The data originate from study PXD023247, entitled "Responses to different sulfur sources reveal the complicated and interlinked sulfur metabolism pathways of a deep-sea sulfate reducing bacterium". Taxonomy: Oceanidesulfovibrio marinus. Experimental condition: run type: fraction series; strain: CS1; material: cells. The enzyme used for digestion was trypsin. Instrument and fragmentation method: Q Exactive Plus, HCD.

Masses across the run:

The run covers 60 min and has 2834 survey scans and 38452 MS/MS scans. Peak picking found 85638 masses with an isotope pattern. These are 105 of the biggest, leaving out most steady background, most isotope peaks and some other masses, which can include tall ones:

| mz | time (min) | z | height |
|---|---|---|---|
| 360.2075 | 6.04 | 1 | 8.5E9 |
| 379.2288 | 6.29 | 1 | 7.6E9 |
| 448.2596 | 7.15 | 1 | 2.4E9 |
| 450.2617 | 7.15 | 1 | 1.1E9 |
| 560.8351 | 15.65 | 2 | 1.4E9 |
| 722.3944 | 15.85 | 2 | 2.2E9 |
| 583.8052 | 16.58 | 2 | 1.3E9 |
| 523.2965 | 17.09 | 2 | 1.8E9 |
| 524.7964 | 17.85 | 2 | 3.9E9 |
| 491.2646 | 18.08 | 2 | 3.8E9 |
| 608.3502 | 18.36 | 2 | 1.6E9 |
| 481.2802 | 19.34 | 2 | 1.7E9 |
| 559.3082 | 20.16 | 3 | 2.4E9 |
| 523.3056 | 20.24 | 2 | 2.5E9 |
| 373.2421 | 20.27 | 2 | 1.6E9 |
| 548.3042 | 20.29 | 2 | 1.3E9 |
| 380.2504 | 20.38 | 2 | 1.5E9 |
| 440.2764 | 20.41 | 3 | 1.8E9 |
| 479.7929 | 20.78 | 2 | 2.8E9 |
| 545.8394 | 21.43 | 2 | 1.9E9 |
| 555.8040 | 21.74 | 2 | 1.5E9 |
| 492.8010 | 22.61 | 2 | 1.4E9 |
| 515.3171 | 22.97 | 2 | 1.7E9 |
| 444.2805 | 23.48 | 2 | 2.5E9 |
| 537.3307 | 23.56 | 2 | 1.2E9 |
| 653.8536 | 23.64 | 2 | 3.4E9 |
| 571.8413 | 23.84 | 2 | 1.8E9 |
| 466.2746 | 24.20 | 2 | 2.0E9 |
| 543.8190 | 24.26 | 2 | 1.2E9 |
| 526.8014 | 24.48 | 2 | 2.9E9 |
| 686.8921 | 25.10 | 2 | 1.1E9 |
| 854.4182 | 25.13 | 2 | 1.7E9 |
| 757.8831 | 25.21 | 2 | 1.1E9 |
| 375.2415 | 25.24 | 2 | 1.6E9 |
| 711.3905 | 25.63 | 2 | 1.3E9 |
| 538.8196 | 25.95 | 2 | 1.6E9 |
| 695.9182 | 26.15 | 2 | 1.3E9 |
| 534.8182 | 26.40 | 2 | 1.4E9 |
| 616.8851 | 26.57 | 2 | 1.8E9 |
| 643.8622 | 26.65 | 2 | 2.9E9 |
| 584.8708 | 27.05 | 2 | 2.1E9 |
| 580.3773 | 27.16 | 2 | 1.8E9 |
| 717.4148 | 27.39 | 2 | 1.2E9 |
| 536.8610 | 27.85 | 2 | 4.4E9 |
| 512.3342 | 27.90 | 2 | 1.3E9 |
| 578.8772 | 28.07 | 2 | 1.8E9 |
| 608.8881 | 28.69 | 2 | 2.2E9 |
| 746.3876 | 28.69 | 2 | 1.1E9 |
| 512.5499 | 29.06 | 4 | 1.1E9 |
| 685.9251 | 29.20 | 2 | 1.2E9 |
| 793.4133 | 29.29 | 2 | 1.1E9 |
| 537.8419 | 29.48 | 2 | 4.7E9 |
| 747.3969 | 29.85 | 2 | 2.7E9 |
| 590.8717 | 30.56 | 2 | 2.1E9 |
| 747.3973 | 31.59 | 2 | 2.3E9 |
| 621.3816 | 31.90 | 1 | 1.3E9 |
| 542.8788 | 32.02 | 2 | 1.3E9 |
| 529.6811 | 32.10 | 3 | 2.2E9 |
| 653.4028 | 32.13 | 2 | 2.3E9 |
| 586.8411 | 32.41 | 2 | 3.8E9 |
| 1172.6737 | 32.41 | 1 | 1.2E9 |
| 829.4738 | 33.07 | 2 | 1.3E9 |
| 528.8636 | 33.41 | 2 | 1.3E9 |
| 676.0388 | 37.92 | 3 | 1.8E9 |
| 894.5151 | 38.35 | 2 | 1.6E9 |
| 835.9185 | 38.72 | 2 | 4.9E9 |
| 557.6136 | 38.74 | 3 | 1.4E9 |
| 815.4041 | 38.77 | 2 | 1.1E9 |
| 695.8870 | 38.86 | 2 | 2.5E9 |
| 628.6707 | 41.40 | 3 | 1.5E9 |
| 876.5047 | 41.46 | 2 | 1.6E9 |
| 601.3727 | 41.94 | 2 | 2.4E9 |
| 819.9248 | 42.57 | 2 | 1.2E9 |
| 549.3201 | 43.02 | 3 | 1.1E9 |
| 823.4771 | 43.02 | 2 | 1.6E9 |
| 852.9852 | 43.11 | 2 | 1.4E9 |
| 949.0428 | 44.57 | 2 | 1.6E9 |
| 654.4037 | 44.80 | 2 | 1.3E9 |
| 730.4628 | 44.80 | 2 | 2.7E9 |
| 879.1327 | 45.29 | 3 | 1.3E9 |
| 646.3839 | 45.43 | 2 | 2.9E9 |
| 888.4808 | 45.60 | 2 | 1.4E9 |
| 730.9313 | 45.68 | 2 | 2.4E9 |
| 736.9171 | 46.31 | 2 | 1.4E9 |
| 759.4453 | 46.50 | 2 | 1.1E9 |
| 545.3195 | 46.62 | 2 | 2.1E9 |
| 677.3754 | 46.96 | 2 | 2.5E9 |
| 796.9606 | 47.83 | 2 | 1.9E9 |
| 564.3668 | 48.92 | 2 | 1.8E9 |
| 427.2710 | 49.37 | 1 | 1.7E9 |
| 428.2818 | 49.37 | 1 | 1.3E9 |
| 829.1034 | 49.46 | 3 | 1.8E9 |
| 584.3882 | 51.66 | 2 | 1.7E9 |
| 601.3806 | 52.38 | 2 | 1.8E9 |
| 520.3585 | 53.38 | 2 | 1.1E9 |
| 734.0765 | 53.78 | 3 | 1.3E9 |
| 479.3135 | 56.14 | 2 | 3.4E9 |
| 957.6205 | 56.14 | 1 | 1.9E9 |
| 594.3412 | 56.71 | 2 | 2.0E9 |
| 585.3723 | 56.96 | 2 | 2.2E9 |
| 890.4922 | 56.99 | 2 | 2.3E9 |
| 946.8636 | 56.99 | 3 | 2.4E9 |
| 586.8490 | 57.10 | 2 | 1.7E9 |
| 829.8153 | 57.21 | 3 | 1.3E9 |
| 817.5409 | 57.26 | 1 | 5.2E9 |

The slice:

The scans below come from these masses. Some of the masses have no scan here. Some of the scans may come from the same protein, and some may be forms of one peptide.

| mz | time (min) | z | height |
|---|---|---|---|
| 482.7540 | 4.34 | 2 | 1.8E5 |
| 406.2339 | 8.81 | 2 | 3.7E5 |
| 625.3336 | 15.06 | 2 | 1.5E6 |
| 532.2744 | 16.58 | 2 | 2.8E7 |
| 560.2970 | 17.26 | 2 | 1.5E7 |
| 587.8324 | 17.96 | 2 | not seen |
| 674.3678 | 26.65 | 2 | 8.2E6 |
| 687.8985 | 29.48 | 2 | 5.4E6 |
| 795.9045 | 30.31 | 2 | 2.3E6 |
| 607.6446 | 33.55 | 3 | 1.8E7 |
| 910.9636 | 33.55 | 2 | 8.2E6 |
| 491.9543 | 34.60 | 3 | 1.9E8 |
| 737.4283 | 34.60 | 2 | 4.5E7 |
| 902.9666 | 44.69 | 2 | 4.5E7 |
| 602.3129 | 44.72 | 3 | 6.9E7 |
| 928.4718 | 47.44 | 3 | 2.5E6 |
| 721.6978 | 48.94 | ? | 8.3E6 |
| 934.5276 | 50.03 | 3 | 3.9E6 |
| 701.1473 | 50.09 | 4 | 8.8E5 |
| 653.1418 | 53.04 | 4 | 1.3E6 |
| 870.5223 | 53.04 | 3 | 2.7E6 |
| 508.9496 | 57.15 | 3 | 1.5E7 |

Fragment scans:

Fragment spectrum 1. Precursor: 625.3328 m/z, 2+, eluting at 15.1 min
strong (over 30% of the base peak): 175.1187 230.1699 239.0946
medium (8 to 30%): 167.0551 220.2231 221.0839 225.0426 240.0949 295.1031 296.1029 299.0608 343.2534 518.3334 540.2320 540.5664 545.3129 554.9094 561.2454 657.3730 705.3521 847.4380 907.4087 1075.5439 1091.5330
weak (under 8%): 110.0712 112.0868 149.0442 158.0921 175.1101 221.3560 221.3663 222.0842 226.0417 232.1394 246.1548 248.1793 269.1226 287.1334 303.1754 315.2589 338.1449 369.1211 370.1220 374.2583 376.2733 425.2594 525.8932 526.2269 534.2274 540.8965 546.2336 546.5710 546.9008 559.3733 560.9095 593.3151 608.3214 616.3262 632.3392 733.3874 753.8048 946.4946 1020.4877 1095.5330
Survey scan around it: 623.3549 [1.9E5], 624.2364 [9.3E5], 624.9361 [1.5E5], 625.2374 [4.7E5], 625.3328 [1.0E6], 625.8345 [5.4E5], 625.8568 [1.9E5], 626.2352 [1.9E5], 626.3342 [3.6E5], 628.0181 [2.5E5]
Sequence: [TMT6plex]-LSDSTNVER [99%]
Protein: Ribonuclease J (rnj, A0ABX6NHR6)
Annotation:
mz,ion
112.0868,Imm-R-NH3
158.0921,y1-NH3
175.1187,y1
230.1699,intact tag
287.1334,y2-NH3
315.2589,a1
343.2534,b1
545.3129,b3
616.3262,prec-H2O²⁺
632.3392,b4
705.3521,y6
733.3874,b5
847.4380,b6
907.4087,y8
946.4946,b7
1075.5439,b8

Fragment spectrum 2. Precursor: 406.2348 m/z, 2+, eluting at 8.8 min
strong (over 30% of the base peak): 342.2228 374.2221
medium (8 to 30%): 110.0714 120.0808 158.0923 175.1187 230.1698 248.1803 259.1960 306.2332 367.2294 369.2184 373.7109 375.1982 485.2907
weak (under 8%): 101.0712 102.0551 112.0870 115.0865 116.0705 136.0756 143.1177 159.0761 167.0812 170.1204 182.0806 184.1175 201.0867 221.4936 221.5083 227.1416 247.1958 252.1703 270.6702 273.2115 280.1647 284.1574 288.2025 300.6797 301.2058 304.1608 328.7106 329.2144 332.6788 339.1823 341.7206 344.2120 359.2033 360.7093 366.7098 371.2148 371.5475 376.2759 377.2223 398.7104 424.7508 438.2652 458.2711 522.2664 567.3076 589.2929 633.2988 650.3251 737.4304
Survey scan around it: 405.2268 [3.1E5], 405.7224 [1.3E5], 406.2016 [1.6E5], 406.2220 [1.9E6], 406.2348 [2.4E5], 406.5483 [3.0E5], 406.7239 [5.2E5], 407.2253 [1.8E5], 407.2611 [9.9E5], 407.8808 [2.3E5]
Sequence: none found

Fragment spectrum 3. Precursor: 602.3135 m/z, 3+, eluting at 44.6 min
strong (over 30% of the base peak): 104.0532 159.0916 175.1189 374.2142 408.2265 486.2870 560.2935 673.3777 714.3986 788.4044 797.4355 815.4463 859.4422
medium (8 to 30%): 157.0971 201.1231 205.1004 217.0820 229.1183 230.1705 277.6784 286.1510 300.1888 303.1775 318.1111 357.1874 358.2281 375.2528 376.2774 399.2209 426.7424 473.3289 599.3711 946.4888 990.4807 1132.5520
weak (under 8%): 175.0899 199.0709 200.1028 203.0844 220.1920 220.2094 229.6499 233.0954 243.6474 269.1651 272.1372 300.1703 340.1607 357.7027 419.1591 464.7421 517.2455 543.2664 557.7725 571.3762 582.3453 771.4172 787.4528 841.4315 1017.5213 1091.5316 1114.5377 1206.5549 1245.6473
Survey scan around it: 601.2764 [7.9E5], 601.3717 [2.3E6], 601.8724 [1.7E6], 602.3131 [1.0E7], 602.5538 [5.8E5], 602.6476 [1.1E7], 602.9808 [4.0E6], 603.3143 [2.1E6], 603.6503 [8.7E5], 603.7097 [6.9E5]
Sequence: [TMT6plex]-QQLDTMADLWAQR [99%]
Protein: Periplasmic heavy metal sensor (E8L03_18870, A0ABX6NJV0)
Annotation:
mz,ion
104.0532,Imm-M
159.0916,Imm-W
175.0899,int(MA-CO)
175.1189,y1
199.0709,int(DT-H2O)
200.1028,int(AQ)
201.1231,int(LD-CO)
203.0844,int(MA)
205.1004,int(TM-CO)
217.0820,int(DT)
229.1183,int(LD)
230.1705,intact tag
233.0954,int(TM)
272.1372,y4-NH3²⁺
286.1510,y2-NH3
300.1703,int(LW)
303.1775,y2
318.1111,int(MAD)
357.1874,y3-NH3
358.2281,b1
374.2142,y3
419.1591,int(DTMA)
486.2870,b2
543.2664,y4-NH3
560.2935,y4
571.3762,a3
582.3453,b3-NH3
599.3711,b3
673.3777,y5
714.3986,b4
787.4528,a5
788.4044,y6
797.4355,b5-H2O
815.4463,b5
841.4315,y7-H2O
859.4422,y7
946.4888,b6
990.4807,y8
1017.5213,b7
1091.5316,y9
1114.5377,b8-H2O
1132.5520,b8
1206.5549,y10

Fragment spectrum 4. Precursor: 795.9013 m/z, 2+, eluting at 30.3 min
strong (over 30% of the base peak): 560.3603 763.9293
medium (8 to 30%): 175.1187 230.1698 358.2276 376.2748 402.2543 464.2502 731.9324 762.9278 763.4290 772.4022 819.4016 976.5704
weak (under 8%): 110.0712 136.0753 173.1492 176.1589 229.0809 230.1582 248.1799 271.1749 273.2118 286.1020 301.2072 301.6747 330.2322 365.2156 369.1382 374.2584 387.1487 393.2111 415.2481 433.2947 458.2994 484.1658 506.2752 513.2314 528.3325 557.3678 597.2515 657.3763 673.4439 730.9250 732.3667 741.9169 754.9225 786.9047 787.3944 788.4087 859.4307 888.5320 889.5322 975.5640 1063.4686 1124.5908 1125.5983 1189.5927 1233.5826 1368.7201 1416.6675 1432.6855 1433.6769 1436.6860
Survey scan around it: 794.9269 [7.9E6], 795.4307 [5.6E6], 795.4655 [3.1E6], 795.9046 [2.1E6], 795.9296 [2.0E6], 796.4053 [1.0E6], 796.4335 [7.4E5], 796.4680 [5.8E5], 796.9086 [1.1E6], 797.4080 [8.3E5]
Sequence: [TMT6plex]-QGIEDSPESMLR [99%]
Protein: Flavocytochrome c (E8L03_01555, A0ABX6NBZ4)
Annotation:
mz,ion
175.1187,y1
230.1698,intact tag
271.1749,y2-NH3
330.2322,a1
358.2276,b1
415.2481,b2
506.2752,y4
528.3325,b3
657.3763,b4
732.3667,y6
772.4022,b5
786.9047,prec-H2O²⁺
787.3944,prec-NH3²⁺
819.4016,y7
859.4307,b6
1063.4686,y9
1233.5826,y11
1416.6675,b11

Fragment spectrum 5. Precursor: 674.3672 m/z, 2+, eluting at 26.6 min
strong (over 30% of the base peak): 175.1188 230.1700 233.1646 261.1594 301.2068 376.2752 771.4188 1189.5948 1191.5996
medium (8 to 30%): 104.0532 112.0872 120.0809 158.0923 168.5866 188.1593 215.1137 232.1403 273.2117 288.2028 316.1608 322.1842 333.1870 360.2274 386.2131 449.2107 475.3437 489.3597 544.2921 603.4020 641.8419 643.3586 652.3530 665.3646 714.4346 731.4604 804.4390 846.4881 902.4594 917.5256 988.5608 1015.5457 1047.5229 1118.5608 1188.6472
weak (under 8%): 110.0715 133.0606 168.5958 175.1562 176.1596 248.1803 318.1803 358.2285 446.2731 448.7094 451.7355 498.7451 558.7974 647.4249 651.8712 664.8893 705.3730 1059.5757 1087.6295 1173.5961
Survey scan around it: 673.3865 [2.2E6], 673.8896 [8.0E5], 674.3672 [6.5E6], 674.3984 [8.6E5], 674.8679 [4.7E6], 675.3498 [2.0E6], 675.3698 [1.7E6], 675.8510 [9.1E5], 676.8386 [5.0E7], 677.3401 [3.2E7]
Sequence: [TMT6plex]-AGGEVQMLTGR [99%]
Protein: Dihydrodipicolinate synthase family protein (E8L03_00905, A0ABX6NAF6)
Annotation:
mz,ion
104.0532,Imm-M
112.0872,Imm-R-NH3
158.0923,y1-NH3
175.1188,y1
215.1137,y2-NH3
230.1700,intact tag
232.1403,y2
273.2117,a1
301.2068,b1
316.1608,y3-NH3
333.1870,y3
358.2285,b2
446.2731,y4
544.2921,b4
643.3586,b5
665.3646,prec-H2O²⁺
705.3730,y6
771.4188,b6
804.4390,y7
902.4594,b7
1015.5457,b8
1047.5229,y10

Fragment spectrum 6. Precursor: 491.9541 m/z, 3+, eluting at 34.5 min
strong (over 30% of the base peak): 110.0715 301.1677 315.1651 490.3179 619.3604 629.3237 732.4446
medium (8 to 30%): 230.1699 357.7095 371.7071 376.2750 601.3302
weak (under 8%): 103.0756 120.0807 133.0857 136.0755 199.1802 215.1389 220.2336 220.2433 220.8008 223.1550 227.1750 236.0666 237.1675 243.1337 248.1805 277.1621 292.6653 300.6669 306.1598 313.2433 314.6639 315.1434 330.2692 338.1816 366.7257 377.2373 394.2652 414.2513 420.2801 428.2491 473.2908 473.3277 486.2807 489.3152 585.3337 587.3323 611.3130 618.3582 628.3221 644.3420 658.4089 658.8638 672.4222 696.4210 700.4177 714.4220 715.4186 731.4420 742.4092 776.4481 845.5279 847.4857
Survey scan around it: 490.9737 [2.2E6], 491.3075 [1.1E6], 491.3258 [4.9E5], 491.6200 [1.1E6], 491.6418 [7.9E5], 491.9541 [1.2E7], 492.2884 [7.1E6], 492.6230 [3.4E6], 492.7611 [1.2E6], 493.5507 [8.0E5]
Sequence: [TMT6plex]-FDHILENK[TMT6plex] [99%]
Protein: Ribonuclease J (rnj, A0ABX6NHR6)
Annotation:
mz,ion
110.0715,Imm-H
120.0807,Imm-F
199.1802,int(IL-CO)
215.1389,int(LE-CO)
227.1750,int(IL)
230.1699,intact tag
243.1337,int(LE)
306.1598,b3-H2O²⁺
315.1651,b3²⁺
366.7257,y4²⁺
371.7071,b4²⁺
376.2750,y1
377.2373,b1
428.2491,b5²⁺
473.2908,y2-NH3
486.2807,prec-NH3³⁺
490.3179,y2
601.3302,a3
611.3130,b3-H2O
619.3604,y3
629.3237,b3
715.4186,y4-NH3
732.4446,y4
742.4092,b4
845.5279,y5

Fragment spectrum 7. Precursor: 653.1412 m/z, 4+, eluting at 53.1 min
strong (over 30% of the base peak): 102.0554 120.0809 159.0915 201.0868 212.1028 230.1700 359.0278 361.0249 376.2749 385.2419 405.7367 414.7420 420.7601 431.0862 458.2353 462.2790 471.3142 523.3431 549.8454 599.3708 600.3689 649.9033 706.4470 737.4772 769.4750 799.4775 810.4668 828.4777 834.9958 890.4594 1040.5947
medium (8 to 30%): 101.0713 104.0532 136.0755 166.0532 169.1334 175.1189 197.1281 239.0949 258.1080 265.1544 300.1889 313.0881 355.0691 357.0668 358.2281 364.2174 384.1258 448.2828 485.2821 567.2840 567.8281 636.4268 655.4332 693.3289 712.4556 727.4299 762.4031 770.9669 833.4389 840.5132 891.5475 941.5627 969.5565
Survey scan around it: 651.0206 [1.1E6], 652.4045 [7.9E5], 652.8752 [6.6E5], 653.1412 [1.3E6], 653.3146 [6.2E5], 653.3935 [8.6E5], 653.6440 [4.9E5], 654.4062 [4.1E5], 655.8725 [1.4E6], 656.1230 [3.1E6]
Sequence: [TMT6plex]-QIQQTLAGEIVTGILK[TMT6plex]PGER [99%]
Protein: Phosphonate metabolism transcriptional regulator PhnF (phnF, A0A6P1ZIZ9)
Annotation:
mz,ion
101.0713,Imm-Q
102.0554,Imm-E
175.1189,y1
230.1700,intact tag
258.1080,int(AGE)
358.2281,b1
385.2419,int(TGIL)
458.2353,y4
471.3142,b2
549.8454,y8²⁺
599.3708,b3
600.3689,y9²⁺
649.9033,y10²⁺
706.4470,y11²⁺
727.4299,b4
770.9669,y12²⁺
799.4775,y13²⁺
810.4668,b5-H2O
828.4777,b5
834.9958,y14²⁺
941.5627,b6

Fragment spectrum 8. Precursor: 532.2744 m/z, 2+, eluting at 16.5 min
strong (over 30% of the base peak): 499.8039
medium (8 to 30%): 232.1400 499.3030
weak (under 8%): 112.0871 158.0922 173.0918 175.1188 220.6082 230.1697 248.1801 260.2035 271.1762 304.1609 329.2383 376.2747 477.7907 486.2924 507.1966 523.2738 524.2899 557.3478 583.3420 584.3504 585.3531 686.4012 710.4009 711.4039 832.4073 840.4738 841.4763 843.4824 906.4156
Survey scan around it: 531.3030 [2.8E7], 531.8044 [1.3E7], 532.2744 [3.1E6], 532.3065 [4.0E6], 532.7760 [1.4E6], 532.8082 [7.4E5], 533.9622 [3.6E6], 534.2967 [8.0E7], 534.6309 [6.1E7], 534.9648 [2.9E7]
Sequence: [TMT6plex]-VLDC[Carbamidomethyl]DGR [98%]
Protein: Flavocytochrome c (E8L03_01555, A0ABX6NBZ4)
Annotation:
mz,ion
112.0871,Imm-R-NH3
158.0922,y1-NH3
175.1188,y1
230.1697,intact tag
232.1400,y2
329.2383,b1
507.1966,y4
557.3478,b3
832.4073,b5

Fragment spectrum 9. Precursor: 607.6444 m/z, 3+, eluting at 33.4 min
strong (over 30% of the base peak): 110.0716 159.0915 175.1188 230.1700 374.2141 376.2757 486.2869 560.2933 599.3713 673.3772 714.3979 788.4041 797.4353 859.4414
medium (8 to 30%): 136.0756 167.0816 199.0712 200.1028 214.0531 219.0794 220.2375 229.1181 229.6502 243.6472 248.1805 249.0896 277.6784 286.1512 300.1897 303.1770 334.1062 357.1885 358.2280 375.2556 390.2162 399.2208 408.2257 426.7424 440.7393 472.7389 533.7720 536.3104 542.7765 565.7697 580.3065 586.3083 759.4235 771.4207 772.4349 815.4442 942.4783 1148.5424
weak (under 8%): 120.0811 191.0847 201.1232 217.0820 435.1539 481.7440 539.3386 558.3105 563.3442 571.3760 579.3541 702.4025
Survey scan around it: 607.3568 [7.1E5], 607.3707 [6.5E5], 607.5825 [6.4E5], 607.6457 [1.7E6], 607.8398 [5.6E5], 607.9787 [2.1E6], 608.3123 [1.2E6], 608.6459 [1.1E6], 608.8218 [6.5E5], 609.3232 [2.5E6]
Against scan 3, the neutral mass is about 15.99 Da heavier. Shared peaks include scan 3's b5, y1, y2, y3, y4, y5, y6 and y7. Shifted by that mass: that scan's b8 to 1148.5424.
Sequence: [TMT6plex]-QQLDTM[Oxidation]ADLWAQR [99%]
Protein: Periplasmic heavy metal sensor (E8L03_18870, A0ABX6NJV0)
Annotation:
mz,ion
159.0915,Imm-W
175.1188,y1
191.0847,int(M[Oxidation]A-CO)
199.0712,int(DT-H2O)
200.1028,int(AQ)
201.1232,int(LD-CO)
217.0820,int(DT)
219.0794,int(M[Oxidation]A)
229.1181,int(LD)
230.1700,intact tag
249.0896,int(TM[Oxidation])
286.1512,y2-NH3
303.1770,y2
334.1062,int(M[Oxidation]AD)
357.1885,y3-NH3
358.2280,b1
374.2141,y3
435.1539,int(DTM[Oxidation]A)
486.2869,b2
560.2933,y4
571.3760,a3
586.3083,prec-CH4SO³⁺
599.3713,b3
673.3772,y5
714.3979,b4
788.4041,y6
797.4353,b5-H2O
815.4442,b5
859.4414,y7
942.4783,y8-CH4SO
1148.5424,b8

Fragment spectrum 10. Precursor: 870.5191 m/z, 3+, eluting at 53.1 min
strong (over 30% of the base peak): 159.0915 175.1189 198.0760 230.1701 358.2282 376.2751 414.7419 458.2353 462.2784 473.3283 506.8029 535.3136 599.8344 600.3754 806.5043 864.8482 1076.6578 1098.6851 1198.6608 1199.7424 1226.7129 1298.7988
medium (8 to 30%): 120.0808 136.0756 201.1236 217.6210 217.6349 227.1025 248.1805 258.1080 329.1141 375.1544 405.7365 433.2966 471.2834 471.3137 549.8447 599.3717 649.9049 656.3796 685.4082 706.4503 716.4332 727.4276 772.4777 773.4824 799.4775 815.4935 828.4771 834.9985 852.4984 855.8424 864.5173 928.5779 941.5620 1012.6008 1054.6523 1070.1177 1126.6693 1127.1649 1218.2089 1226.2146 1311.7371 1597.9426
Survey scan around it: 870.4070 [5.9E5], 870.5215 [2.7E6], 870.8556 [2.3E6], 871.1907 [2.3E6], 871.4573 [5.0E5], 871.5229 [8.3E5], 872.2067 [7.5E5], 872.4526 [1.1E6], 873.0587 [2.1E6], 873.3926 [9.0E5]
The same neutral mass as scan 7, in a different charge state and at about the same time. Shared peaks include that scan's y1, y4, y8²⁺, y9²⁺, y10²⁺, y11²⁺, y13²⁺ and y14²⁺.
Sequence: [TMT6plex]-QIQQTLAGEIVTGILK[TMT6plex]PGER [99%]
Protein: Phosphonate metabolism transcriptional regulator PhnF (phnF, A0A6P1ZIZ9)
Annotation:
mz,ion
175.1189,y1
201.1236,int(VT)
230.1701,intact tag
258.1080,int(AGE)
358.2282,b1
458.2353,y4
471.3137,b2
549.8447,y8²⁺
599.3717,b3
600.3754,y9²⁺
649.9049,y10²⁺
706.4503,y11²⁺
727.4276,b4
799.4775,y13²⁺
815.4935,y5
828.4771,b5
834.9985,y14²⁺
864.5173,prec-H2O³⁺
864.8482,prec-NH3³⁺
928.5779,y6
941.5620,b6
1012.6008,b7
1070.1177,y18²⁺
1076.6578,b16²⁺
1098.6851,y8
1126.6693,y19²⁺
1127.1649,y19²⁺ M+1
1198.6608,b9
1199.7424,y9
1218.2089,b19²⁺
1298.7988,y10
1311.7371,b10
1597.9426,y13

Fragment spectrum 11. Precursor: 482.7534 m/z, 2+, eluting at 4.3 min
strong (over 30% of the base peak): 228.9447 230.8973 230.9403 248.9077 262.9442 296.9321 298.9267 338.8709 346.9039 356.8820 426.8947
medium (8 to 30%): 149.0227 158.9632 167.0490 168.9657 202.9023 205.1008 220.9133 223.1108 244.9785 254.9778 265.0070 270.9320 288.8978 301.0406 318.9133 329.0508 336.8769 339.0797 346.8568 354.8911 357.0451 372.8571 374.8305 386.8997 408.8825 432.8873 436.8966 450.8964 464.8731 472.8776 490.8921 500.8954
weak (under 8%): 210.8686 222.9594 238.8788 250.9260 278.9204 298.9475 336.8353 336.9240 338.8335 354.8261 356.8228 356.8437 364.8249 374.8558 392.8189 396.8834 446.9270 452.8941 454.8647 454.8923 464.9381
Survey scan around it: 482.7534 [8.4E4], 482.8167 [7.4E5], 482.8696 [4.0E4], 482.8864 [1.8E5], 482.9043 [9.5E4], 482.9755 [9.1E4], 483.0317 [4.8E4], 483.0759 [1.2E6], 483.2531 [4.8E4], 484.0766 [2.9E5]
Sequence: unidentified

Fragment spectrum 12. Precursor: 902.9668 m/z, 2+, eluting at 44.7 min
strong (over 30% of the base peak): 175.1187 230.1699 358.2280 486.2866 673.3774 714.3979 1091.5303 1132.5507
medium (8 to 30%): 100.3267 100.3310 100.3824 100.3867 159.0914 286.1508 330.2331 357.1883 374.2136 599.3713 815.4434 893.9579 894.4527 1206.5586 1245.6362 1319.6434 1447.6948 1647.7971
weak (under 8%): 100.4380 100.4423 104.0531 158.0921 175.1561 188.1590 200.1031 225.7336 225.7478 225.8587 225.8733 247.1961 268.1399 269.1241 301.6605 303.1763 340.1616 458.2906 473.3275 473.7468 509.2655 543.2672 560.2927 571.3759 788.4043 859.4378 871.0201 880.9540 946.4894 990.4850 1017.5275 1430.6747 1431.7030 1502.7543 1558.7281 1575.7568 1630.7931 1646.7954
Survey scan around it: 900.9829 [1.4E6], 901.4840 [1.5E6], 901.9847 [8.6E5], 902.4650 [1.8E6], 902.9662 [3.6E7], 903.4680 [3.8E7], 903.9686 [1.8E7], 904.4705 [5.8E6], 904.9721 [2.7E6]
Same neutral mass as scan 3, at another charge and at about the same time. Shared peaks include that scan's y3, y4, y5, y6, y7, y8, y9 and y10.
Sequence: [TMT6plex]-QQLDTMADLWAQR [99%]
Protein: Periplasmic heavy metal sensor (E8L03_18870, A0ABX6NJV0)
Annotation:
mz,ion
104.0531,Imm-M
158.0921,y1-NH3
159.0914,Imm-W
175.1187,y1
200.1031,int(AQ)
230.1699,intact tag
286.1508,y2-NH3
303.1763,y2
330.2331,a1
357.1883,y3-NH3
358.2280,b1
374.2136,y3
458.2906,a2
486.2866,b2
543.2672,y4-NH3
560.2927,y4
571.3759,a3
599.3713,b3
673.3774,y5
714.3979,b4
788.4043,y6
815.4434,b5
859.4378,y7
893.9579,prec-H2O²⁺
894.4527,prec-NH3²⁺
946.4894,b6
990.4850,y8
1017.5275,b7
1091.5303,y9
1132.5507,b8
1206.5586,y10
1245.6362,b9
1319.6434,y11
1430.6747,y12-NH3
1431.7030,b10
1447.6948,y12
1502.7543,b11
1630.7931,b12

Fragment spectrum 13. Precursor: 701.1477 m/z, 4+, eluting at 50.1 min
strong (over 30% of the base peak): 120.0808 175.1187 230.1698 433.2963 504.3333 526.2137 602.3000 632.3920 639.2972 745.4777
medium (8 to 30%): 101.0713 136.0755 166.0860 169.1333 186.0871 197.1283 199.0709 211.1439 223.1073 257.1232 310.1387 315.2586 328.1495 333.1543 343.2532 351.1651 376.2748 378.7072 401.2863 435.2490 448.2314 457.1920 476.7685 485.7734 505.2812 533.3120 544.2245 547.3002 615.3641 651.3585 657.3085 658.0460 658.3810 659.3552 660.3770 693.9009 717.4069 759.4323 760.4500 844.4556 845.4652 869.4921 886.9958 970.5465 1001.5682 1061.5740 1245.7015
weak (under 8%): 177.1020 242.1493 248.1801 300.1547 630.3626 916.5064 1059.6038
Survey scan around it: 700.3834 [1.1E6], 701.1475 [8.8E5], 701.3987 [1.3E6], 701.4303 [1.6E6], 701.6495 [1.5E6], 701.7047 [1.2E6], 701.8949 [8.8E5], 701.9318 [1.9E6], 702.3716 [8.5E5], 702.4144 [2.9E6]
Sequence: [TMT6plex]-LDATVDTTNK[TMT6plex]PSALAQGLVAAMR [99%]
Protein: Flavocytochrome c (E8L03_01555, A0ABX6NBZ4)
Annotation:
mz,ion
101.0713,Imm-Q
175.1187,y1
230.1698,intact tag
315.2586,a1
343.2532,b1
448.2314,y4
547.3002,y5
630.3626,b4
660.3770,y6
717.4069,y7
759.4323,b10²⁺
844.4556,b6
845.4652,y8
869.4921,y15-H2O²⁺
886.9958,b13²⁺
916.5064,y9
970.5465,b15-NH3²⁺

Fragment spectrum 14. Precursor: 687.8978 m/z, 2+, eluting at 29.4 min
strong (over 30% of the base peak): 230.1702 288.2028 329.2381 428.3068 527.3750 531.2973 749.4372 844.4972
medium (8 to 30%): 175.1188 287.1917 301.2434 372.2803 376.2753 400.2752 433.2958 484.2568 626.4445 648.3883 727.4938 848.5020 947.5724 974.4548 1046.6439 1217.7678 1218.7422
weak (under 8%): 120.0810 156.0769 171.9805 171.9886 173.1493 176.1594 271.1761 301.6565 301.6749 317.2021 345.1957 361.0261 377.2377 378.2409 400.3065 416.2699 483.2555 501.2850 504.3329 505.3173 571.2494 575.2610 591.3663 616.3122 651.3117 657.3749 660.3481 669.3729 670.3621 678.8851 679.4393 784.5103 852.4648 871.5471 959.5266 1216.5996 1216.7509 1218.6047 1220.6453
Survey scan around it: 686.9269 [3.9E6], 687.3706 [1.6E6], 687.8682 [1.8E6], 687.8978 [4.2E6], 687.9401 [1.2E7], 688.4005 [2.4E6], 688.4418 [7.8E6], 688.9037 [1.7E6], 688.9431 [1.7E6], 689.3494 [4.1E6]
Sequence: [TMT6plex]-SVDPLEEK[TMT6plex] [50%]; else something unlisted [50%]
Protein: DUF3987 domain-containing protein (E8L03_11420, A0ABX6NFW2), if the peptide is right
Annotation:
mz,ion
230.1702,intact tag
317.2021,b1
376.2753,y1
416.2699,b2
505.3173,y2
531.2973,b3
678.8851,prec-H2O²⁺
844.4972,y5
852.4648,b6-H2O
959.5266,y6
Probable second peptide in the scan: [TMT6plex]-VVVVTGSAGK[TMT6plex]/2 at m/z 687.94, with b2 428.3068, y2 433.2958, y3 504.3329, b3 527.3750, y4 591.3663, b4 626.4445, y5 648.3883, b5 727.4938, y6 749.4372, b6 784.5103, y7 848.5020, b7 871.5471, y8 947.5724, y9 1046.6439

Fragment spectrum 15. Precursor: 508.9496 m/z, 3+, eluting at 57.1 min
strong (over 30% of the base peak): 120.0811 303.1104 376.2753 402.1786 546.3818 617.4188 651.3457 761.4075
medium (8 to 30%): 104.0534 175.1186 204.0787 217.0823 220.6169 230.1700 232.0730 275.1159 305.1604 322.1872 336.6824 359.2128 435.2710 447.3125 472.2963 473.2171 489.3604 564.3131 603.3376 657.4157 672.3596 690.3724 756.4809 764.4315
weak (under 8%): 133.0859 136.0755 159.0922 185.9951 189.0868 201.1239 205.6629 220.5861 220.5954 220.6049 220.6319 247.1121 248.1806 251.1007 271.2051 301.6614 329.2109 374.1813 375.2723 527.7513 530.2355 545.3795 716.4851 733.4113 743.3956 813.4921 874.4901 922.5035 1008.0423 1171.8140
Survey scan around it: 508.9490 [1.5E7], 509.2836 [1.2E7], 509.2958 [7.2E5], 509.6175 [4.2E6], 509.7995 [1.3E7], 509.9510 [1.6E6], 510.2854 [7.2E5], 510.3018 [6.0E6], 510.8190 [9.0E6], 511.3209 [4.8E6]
Sequence: [TMT6plex]-EIMSALSEIFR [99%]
Protein: Ribonuclease J (rnj, A0ABX6NHR6)
Annotation:
mz,ion
104.0534,Imm-M
120.0811,Imm-F
175.1186,y1
230.1700,intact tag
305.1604,y2-NH3
322.1872,y2
359.2128,b1
435.2710,y3
472.2963,b2
564.3131,y4
603.3376,b3
651.3457,y5
672.3596,b4-H2O
690.3724,b4
733.4113,a5
743.3956,b5-H2O
761.4075,b5
764.4315,y6
874.4901,b6
922.5035,y8

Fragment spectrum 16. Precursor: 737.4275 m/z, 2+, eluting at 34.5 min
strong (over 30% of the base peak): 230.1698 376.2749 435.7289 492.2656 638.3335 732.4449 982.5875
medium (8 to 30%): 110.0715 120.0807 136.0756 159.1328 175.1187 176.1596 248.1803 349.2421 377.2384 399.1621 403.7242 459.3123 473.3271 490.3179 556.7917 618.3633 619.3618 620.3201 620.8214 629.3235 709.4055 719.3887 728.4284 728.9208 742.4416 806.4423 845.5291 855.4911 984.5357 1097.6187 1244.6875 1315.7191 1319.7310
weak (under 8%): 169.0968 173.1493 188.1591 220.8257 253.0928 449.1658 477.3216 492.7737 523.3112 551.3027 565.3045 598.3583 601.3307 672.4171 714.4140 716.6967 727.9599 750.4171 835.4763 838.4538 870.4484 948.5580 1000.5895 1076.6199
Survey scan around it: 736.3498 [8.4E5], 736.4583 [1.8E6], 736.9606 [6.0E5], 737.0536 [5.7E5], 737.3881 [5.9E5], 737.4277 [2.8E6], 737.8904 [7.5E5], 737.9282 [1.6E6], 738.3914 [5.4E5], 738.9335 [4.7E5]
Same neutral mass as scan 6, in a different charge state and at about the same time. Recurring here: scan 6's b1, b3, y1, y2, y3, y4 and y5.
Sequence: [TMT6plex]-FDHILENK[TMT6plex] [99%]
Protein: Ribonuclease J (rnj, A0ABX6NHR6)
Annotation:
mz,ion
110.0715,Imm-H
120.0807,Imm-F
230.1698,intact tag
253.0928,int(DH)
349.2421,a1
376.2749,y1
377.2384,b1
490.3179,y2
492.2656,b2
492.7737,b6²⁺
601.3307,a3
619.3618,y3
629.3235,b3
728.4284,prec-H2O²⁺
732.4449,y4
845.5291,y5
855.4911,b5
982.5875,y6
984.5357,b6
1097.6187,y7

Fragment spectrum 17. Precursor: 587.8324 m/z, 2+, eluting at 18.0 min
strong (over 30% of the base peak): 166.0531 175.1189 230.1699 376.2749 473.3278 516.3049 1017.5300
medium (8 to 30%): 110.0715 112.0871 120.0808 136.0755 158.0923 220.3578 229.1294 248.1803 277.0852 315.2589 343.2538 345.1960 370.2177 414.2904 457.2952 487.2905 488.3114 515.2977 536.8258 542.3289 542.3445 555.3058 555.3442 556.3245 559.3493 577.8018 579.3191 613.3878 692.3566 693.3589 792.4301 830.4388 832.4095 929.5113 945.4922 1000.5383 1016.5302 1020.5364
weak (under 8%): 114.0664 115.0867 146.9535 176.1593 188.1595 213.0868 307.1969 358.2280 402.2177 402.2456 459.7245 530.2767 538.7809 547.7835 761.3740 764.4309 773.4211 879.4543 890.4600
Sequence: [TMT6plex]-LAQAC[Carbamidomethyl]GVAR [99%]
Protein: Ribonuclease J (rnj, A0ABX6NHR6)
Annotation:
mz,ion
112.0871,Imm-R-NH3
158.0923,y1-NH3
175.1189,y1
229.1294,y2-NH3
230.1699,intact tag
315.2589,a1
343.2538,b1
402.2456,y4
414.2904,b2
542.3445,b3
579.3191,prec-NH3²⁺
613.3878,b4
761.3740,y7
773.4211,b5
830.4388,b6
832.4095,y8
929.5113,b7
1000.5383,b8

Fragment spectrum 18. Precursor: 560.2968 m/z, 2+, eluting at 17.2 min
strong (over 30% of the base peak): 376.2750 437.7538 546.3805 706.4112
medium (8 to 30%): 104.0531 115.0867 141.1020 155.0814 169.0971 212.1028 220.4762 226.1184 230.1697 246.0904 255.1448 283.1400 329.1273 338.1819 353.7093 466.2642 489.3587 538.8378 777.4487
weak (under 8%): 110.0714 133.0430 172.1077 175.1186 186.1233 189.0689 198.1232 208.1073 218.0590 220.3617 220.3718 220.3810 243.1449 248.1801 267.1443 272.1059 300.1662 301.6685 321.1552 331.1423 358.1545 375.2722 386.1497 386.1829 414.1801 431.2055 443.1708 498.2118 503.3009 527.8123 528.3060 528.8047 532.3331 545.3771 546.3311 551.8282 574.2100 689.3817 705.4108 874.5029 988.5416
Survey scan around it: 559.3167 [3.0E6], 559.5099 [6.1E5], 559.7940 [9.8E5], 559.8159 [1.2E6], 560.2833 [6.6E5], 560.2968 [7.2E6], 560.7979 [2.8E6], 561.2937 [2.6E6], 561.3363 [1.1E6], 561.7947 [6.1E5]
Sequence: MGGPAC[Carbamidomethyl]GIK[TMT6plex] [99%]
Protein: Periplasmic heavy metal sensor (E8L03_18870, A0ABX6NJV0)
Annotation:
mz,ion
104.0531,Imm-M
133.0430,Imm-C(cam)
141.1020,int(PA-CO)
155.0814,int(GP)
169.0971,int(PA)
189.0689,b2
212.1028,int(GGP)
218.0590,int(C[Carbamidomethyl]G)
226.1184,int(GPA)
230.1697,intact tag
246.0904,b3
283.1400,int(GGPA)
329.1273,int(PAC[Carbamidomethyl])
331.1423,int(C[Carbamidomethyl]GI)
353.7093,y4²⁺
376.2750,y1
386.1497,int(GPAC[Carbamidomethyl])
386.1829,a5
414.1801,b5
437.7538,y6²⁺
466.2642,y7²⁺
489.3587,y2
546.3805,y3
574.2100,b6
689.3817,y4-NH3
706.4112,y4
777.4487,y5
874.5029,y6
988.5416,y8

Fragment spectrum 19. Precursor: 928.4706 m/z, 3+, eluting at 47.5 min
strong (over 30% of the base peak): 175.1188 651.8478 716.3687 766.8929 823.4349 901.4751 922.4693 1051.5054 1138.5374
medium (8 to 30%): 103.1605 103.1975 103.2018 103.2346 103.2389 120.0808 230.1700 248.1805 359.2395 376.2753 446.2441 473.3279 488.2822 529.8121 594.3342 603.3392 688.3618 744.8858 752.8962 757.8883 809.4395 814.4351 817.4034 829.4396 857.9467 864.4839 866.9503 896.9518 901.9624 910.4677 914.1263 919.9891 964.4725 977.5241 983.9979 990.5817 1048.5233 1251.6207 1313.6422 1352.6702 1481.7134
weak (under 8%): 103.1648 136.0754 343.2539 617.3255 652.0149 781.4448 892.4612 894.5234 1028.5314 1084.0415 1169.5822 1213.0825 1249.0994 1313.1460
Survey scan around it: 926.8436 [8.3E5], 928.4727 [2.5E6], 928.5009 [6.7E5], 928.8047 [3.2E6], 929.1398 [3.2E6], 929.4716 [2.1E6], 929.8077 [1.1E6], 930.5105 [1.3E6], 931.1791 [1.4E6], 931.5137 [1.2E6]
Sequence: [TMT6plex]-TDRPVLFEDETLSSFEAEEALR [99%]
Protein: Putative pre-16S rRNA nuclease (ruvX, A0ABX6NL70)
Annotation:
mz,ion
120.0808,Imm-F
175.1188,y1
230.1700,intact tag
359.2395,y3
446.2441,b2
488.2822,y4
529.8121,b7²⁺
594.3342,b8²⁺
617.3255,y5
651.8478,b9²⁺
688.3618,y6
716.3687,b10²⁺
757.8883,b11-H2O²⁺
766.8929,b11²⁺
781.4448,b5-NH3
814.4351,b12-H2O²⁺
817.4034,y7
823.4349,b12²⁺
857.9467,b13-H2O²⁺
866.9503,b13²⁺
894.5234,b6-NH3
910.4677,b14²⁺
922.4693,prec-H2O³⁺
964.4725,y8
983.9979,b15²⁺
1048.5233,b16²⁺
1051.5054,y9
1084.0415,b17²⁺
1138.5374,y10
1169.5822,y20²⁺
1213.0825,b19²⁺
1251.6207,y11
1352.6702,y12
1481.7134,y13

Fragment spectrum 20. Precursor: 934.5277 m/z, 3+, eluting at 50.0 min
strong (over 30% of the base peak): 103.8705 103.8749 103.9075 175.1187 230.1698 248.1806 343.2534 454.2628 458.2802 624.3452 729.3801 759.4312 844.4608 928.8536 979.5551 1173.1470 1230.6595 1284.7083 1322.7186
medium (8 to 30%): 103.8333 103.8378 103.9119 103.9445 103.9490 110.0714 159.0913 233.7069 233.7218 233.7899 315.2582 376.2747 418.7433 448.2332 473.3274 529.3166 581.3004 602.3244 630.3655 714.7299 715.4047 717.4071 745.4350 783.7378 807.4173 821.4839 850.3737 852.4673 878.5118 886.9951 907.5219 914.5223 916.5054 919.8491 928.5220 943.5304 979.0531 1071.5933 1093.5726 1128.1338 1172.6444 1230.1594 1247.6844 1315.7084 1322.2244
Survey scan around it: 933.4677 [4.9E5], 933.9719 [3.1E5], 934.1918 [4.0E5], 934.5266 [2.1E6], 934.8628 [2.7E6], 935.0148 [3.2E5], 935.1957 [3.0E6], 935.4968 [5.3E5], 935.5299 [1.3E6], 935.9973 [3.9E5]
Same neutral mass as scan 13, in a different charge state and at about the same time. Recurring here: that scan's b4, b6, b10²⁺, b13²⁺, y1, y4, y7 and y9.
Sequence: [TMT6plex]-LDATVDTTNK[TMT6plex]PSALAQGLVAAMR [99%]
Protein: Flavocytochrome c (E8L03_01555, A0ABX6NBZ4)
Annotation:
mz,ion
175.1187,y1
230.1698,intact tag
315.2582,a1
343.2534,b1
448.2332,y4
458.2802,b2
529.3166,b3
630.3655,b4
717.4071,y7
759.4312,b10²⁺
821.4839,y14²⁺
844.4608,b6
878.5118,y15²⁺
886.9951,b13²⁺
916.5054,y9
928.5220,prec-H2O³⁺
928.8536,prec-NH3³⁺
943.5304,b14²⁺
979.0531,b15²⁺
979.5551,y17²⁺
1071.5933,b17²⁺
1128.1338,b18²⁺
1172.6444,y21²⁺
1173.1470,y21²⁺ M+1
1230.1594,y22²⁺
1230.6595,y22²⁺ M+1
1284.7083,y13

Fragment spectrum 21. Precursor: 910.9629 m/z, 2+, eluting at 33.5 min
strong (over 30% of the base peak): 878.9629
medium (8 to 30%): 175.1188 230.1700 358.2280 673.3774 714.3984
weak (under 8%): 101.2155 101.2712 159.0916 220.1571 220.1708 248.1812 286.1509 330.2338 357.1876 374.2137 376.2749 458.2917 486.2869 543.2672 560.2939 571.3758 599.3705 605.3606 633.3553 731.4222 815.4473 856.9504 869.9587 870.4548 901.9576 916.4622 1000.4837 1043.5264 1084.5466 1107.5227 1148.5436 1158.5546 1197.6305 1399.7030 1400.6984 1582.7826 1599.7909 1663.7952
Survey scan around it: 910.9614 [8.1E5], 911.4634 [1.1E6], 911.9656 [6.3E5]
Same neutral mass as scan 9, in a different charge state and at about the same time. Shared peaks include scan 9's b3, b4, b5, b8, y1, y3, y4 and y5.
Sequence: [TMT6plex]-QQLDTM[Oxidation]ADLWAQR [99%]
Protein: Periplasmic heavy metal sensor (E8L03_18870, A0ABX6NJV0)
Annotation:
mz,ion
159.0916,Imm-W
175.1188,y1
230.1700,intact tag
286.1509,y2-NH3
330.2338,a1
357.1876,y3-NH3
358.2280,b1
374.2137,y3
458.2917,a2
486.2869,b2
543.2672,y4-NH3
560.2939,y4
571.3758,a3
599.3705,b3
673.3774,y5
714.3984,b4
815.4473,b5
878.9629,prec-CH4SO²⁺
901.9576,prec-H2O²⁺
1043.5264,y9-CH4SO
1084.5466,b8-CH4SO
1107.5227,y9
1148.5436,b8
1158.5546,y10-CH4SO
1197.6305,b9-CH4SO
1399.7030,y12-CH4SO
1400.6984,y12-CH4SO M+1

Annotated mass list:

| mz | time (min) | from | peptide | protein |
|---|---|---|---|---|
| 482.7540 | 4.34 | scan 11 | unassigned | - |
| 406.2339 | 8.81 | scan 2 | unassigned | - |
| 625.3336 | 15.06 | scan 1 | [TMT6plex]-LSDSTNVER | rnj |
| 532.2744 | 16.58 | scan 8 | [TMT6plex]-VLDC[Carbamidomethyl]DGR | Flavocytochrome c (A0ABX6NBZ4) |
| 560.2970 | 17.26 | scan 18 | MGGPAC[Carbamidomethyl]GIK[TMT6plex] | Periplasmic heavy metal sensor (A0ABX6NJV0) |
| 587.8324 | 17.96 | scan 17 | [TMT6plex]-LAQAC[Carbamidomethyl]GVAR | rnj |
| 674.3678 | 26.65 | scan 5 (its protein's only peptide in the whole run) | [TMT6plex]-AGGEVQMLTGR | Dihydrodipicolinate synthase family protein (A0ABX6NAF6) (rests on one peptide) |
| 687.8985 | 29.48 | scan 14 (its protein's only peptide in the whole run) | [TMT6plex]-SVDPLEEK[TMT6plex] (uncertain) | DUF3987 domain-containing protein (A0ABX6NFW2), if the peptide is right (rests on one peptide) |
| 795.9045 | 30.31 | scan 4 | [TMT6plex]-QGIEDSPESMLR | Flavocytochrome c (A0ABX6NBZ4) |
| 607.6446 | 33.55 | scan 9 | [TMT6plex]-QQLDTM[Oxidation]ADLWAQR | Periplasmic heavy metal sensor (A0ABX6NJV0) |
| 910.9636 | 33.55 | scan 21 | [TMT6plex]-QQLDTM[Oxidation]ADLWAQR | Periplasmic heavy metal sensor (A0ABX6NJV0) |
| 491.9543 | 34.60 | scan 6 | [TMT6plex]-FDHILENK[TMT6plex] | rnj |
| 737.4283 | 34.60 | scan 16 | [TMT6plex]-FDHILENK[TMT6plex] | rnj |
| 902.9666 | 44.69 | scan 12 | [TMT6plex]-QQLDTMADLWAQR | Periplasmic heavy metal sensor (A0ABX6NJV0) |
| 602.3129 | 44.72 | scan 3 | [TMT6plex]-QQLDTMADLWAQR | Periplasmic heavy metal sensor (A0ABX6NJV0) |
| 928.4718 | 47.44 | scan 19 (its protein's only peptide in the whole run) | [TMT6plex]-TDRPVLFEDETLSSFEAEEALR | ruvX (rests on one peptide) |
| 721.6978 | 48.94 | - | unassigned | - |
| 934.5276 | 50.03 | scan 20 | [TMT6plex]-LDATVDTTNK[TMT6plex]PSALAQGLVAAMR | Flavocytochrome c (A0ABX6NBZ4) |
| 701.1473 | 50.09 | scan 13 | [TMT6plex]-LDATVDTTNK[TMT6plex]PSALAQGLVAAMR | Flavocytochrome c (A0ABX6NBZ4) |
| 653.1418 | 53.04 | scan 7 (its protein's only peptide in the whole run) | [TMT6plex]-QIQQTLAGEIVTGILK[TMT6plex]PGER | phnF (rests on one peptide) |
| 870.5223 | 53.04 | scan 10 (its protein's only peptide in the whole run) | [TMT6plex]-QIQQTLAGEIVTGILK[TMT6plex]PGER | phnF (rests on one peptide) |
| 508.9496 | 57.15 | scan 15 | [TMT6plex]-EIMSALSEIFR | rnj |

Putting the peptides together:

- Scans 1, 6, 15, 16 and 17: 4 peptides of Ribonuclease J (rnj, A0ABX6NHR6). These scans cover residues 55-62, 192-200, 209-219 and 401-409 of its 552 residues.
- Scans 3, 9, 12, 18 and 21: 2 peptides of Periplasmic heavy metal sensor (E8L03_18870, A0ABX6NJV0). These scans cover residues 116-124 and 152-164 of its 225 residues.
- Scans 4, 8, 13 and 20: 3 peptides of Flavocytochrome c (E8L03_01555, A0ABX6NBZ4). These scans cover residues 76-87, 230-252 and 426-432 of its 474 residues.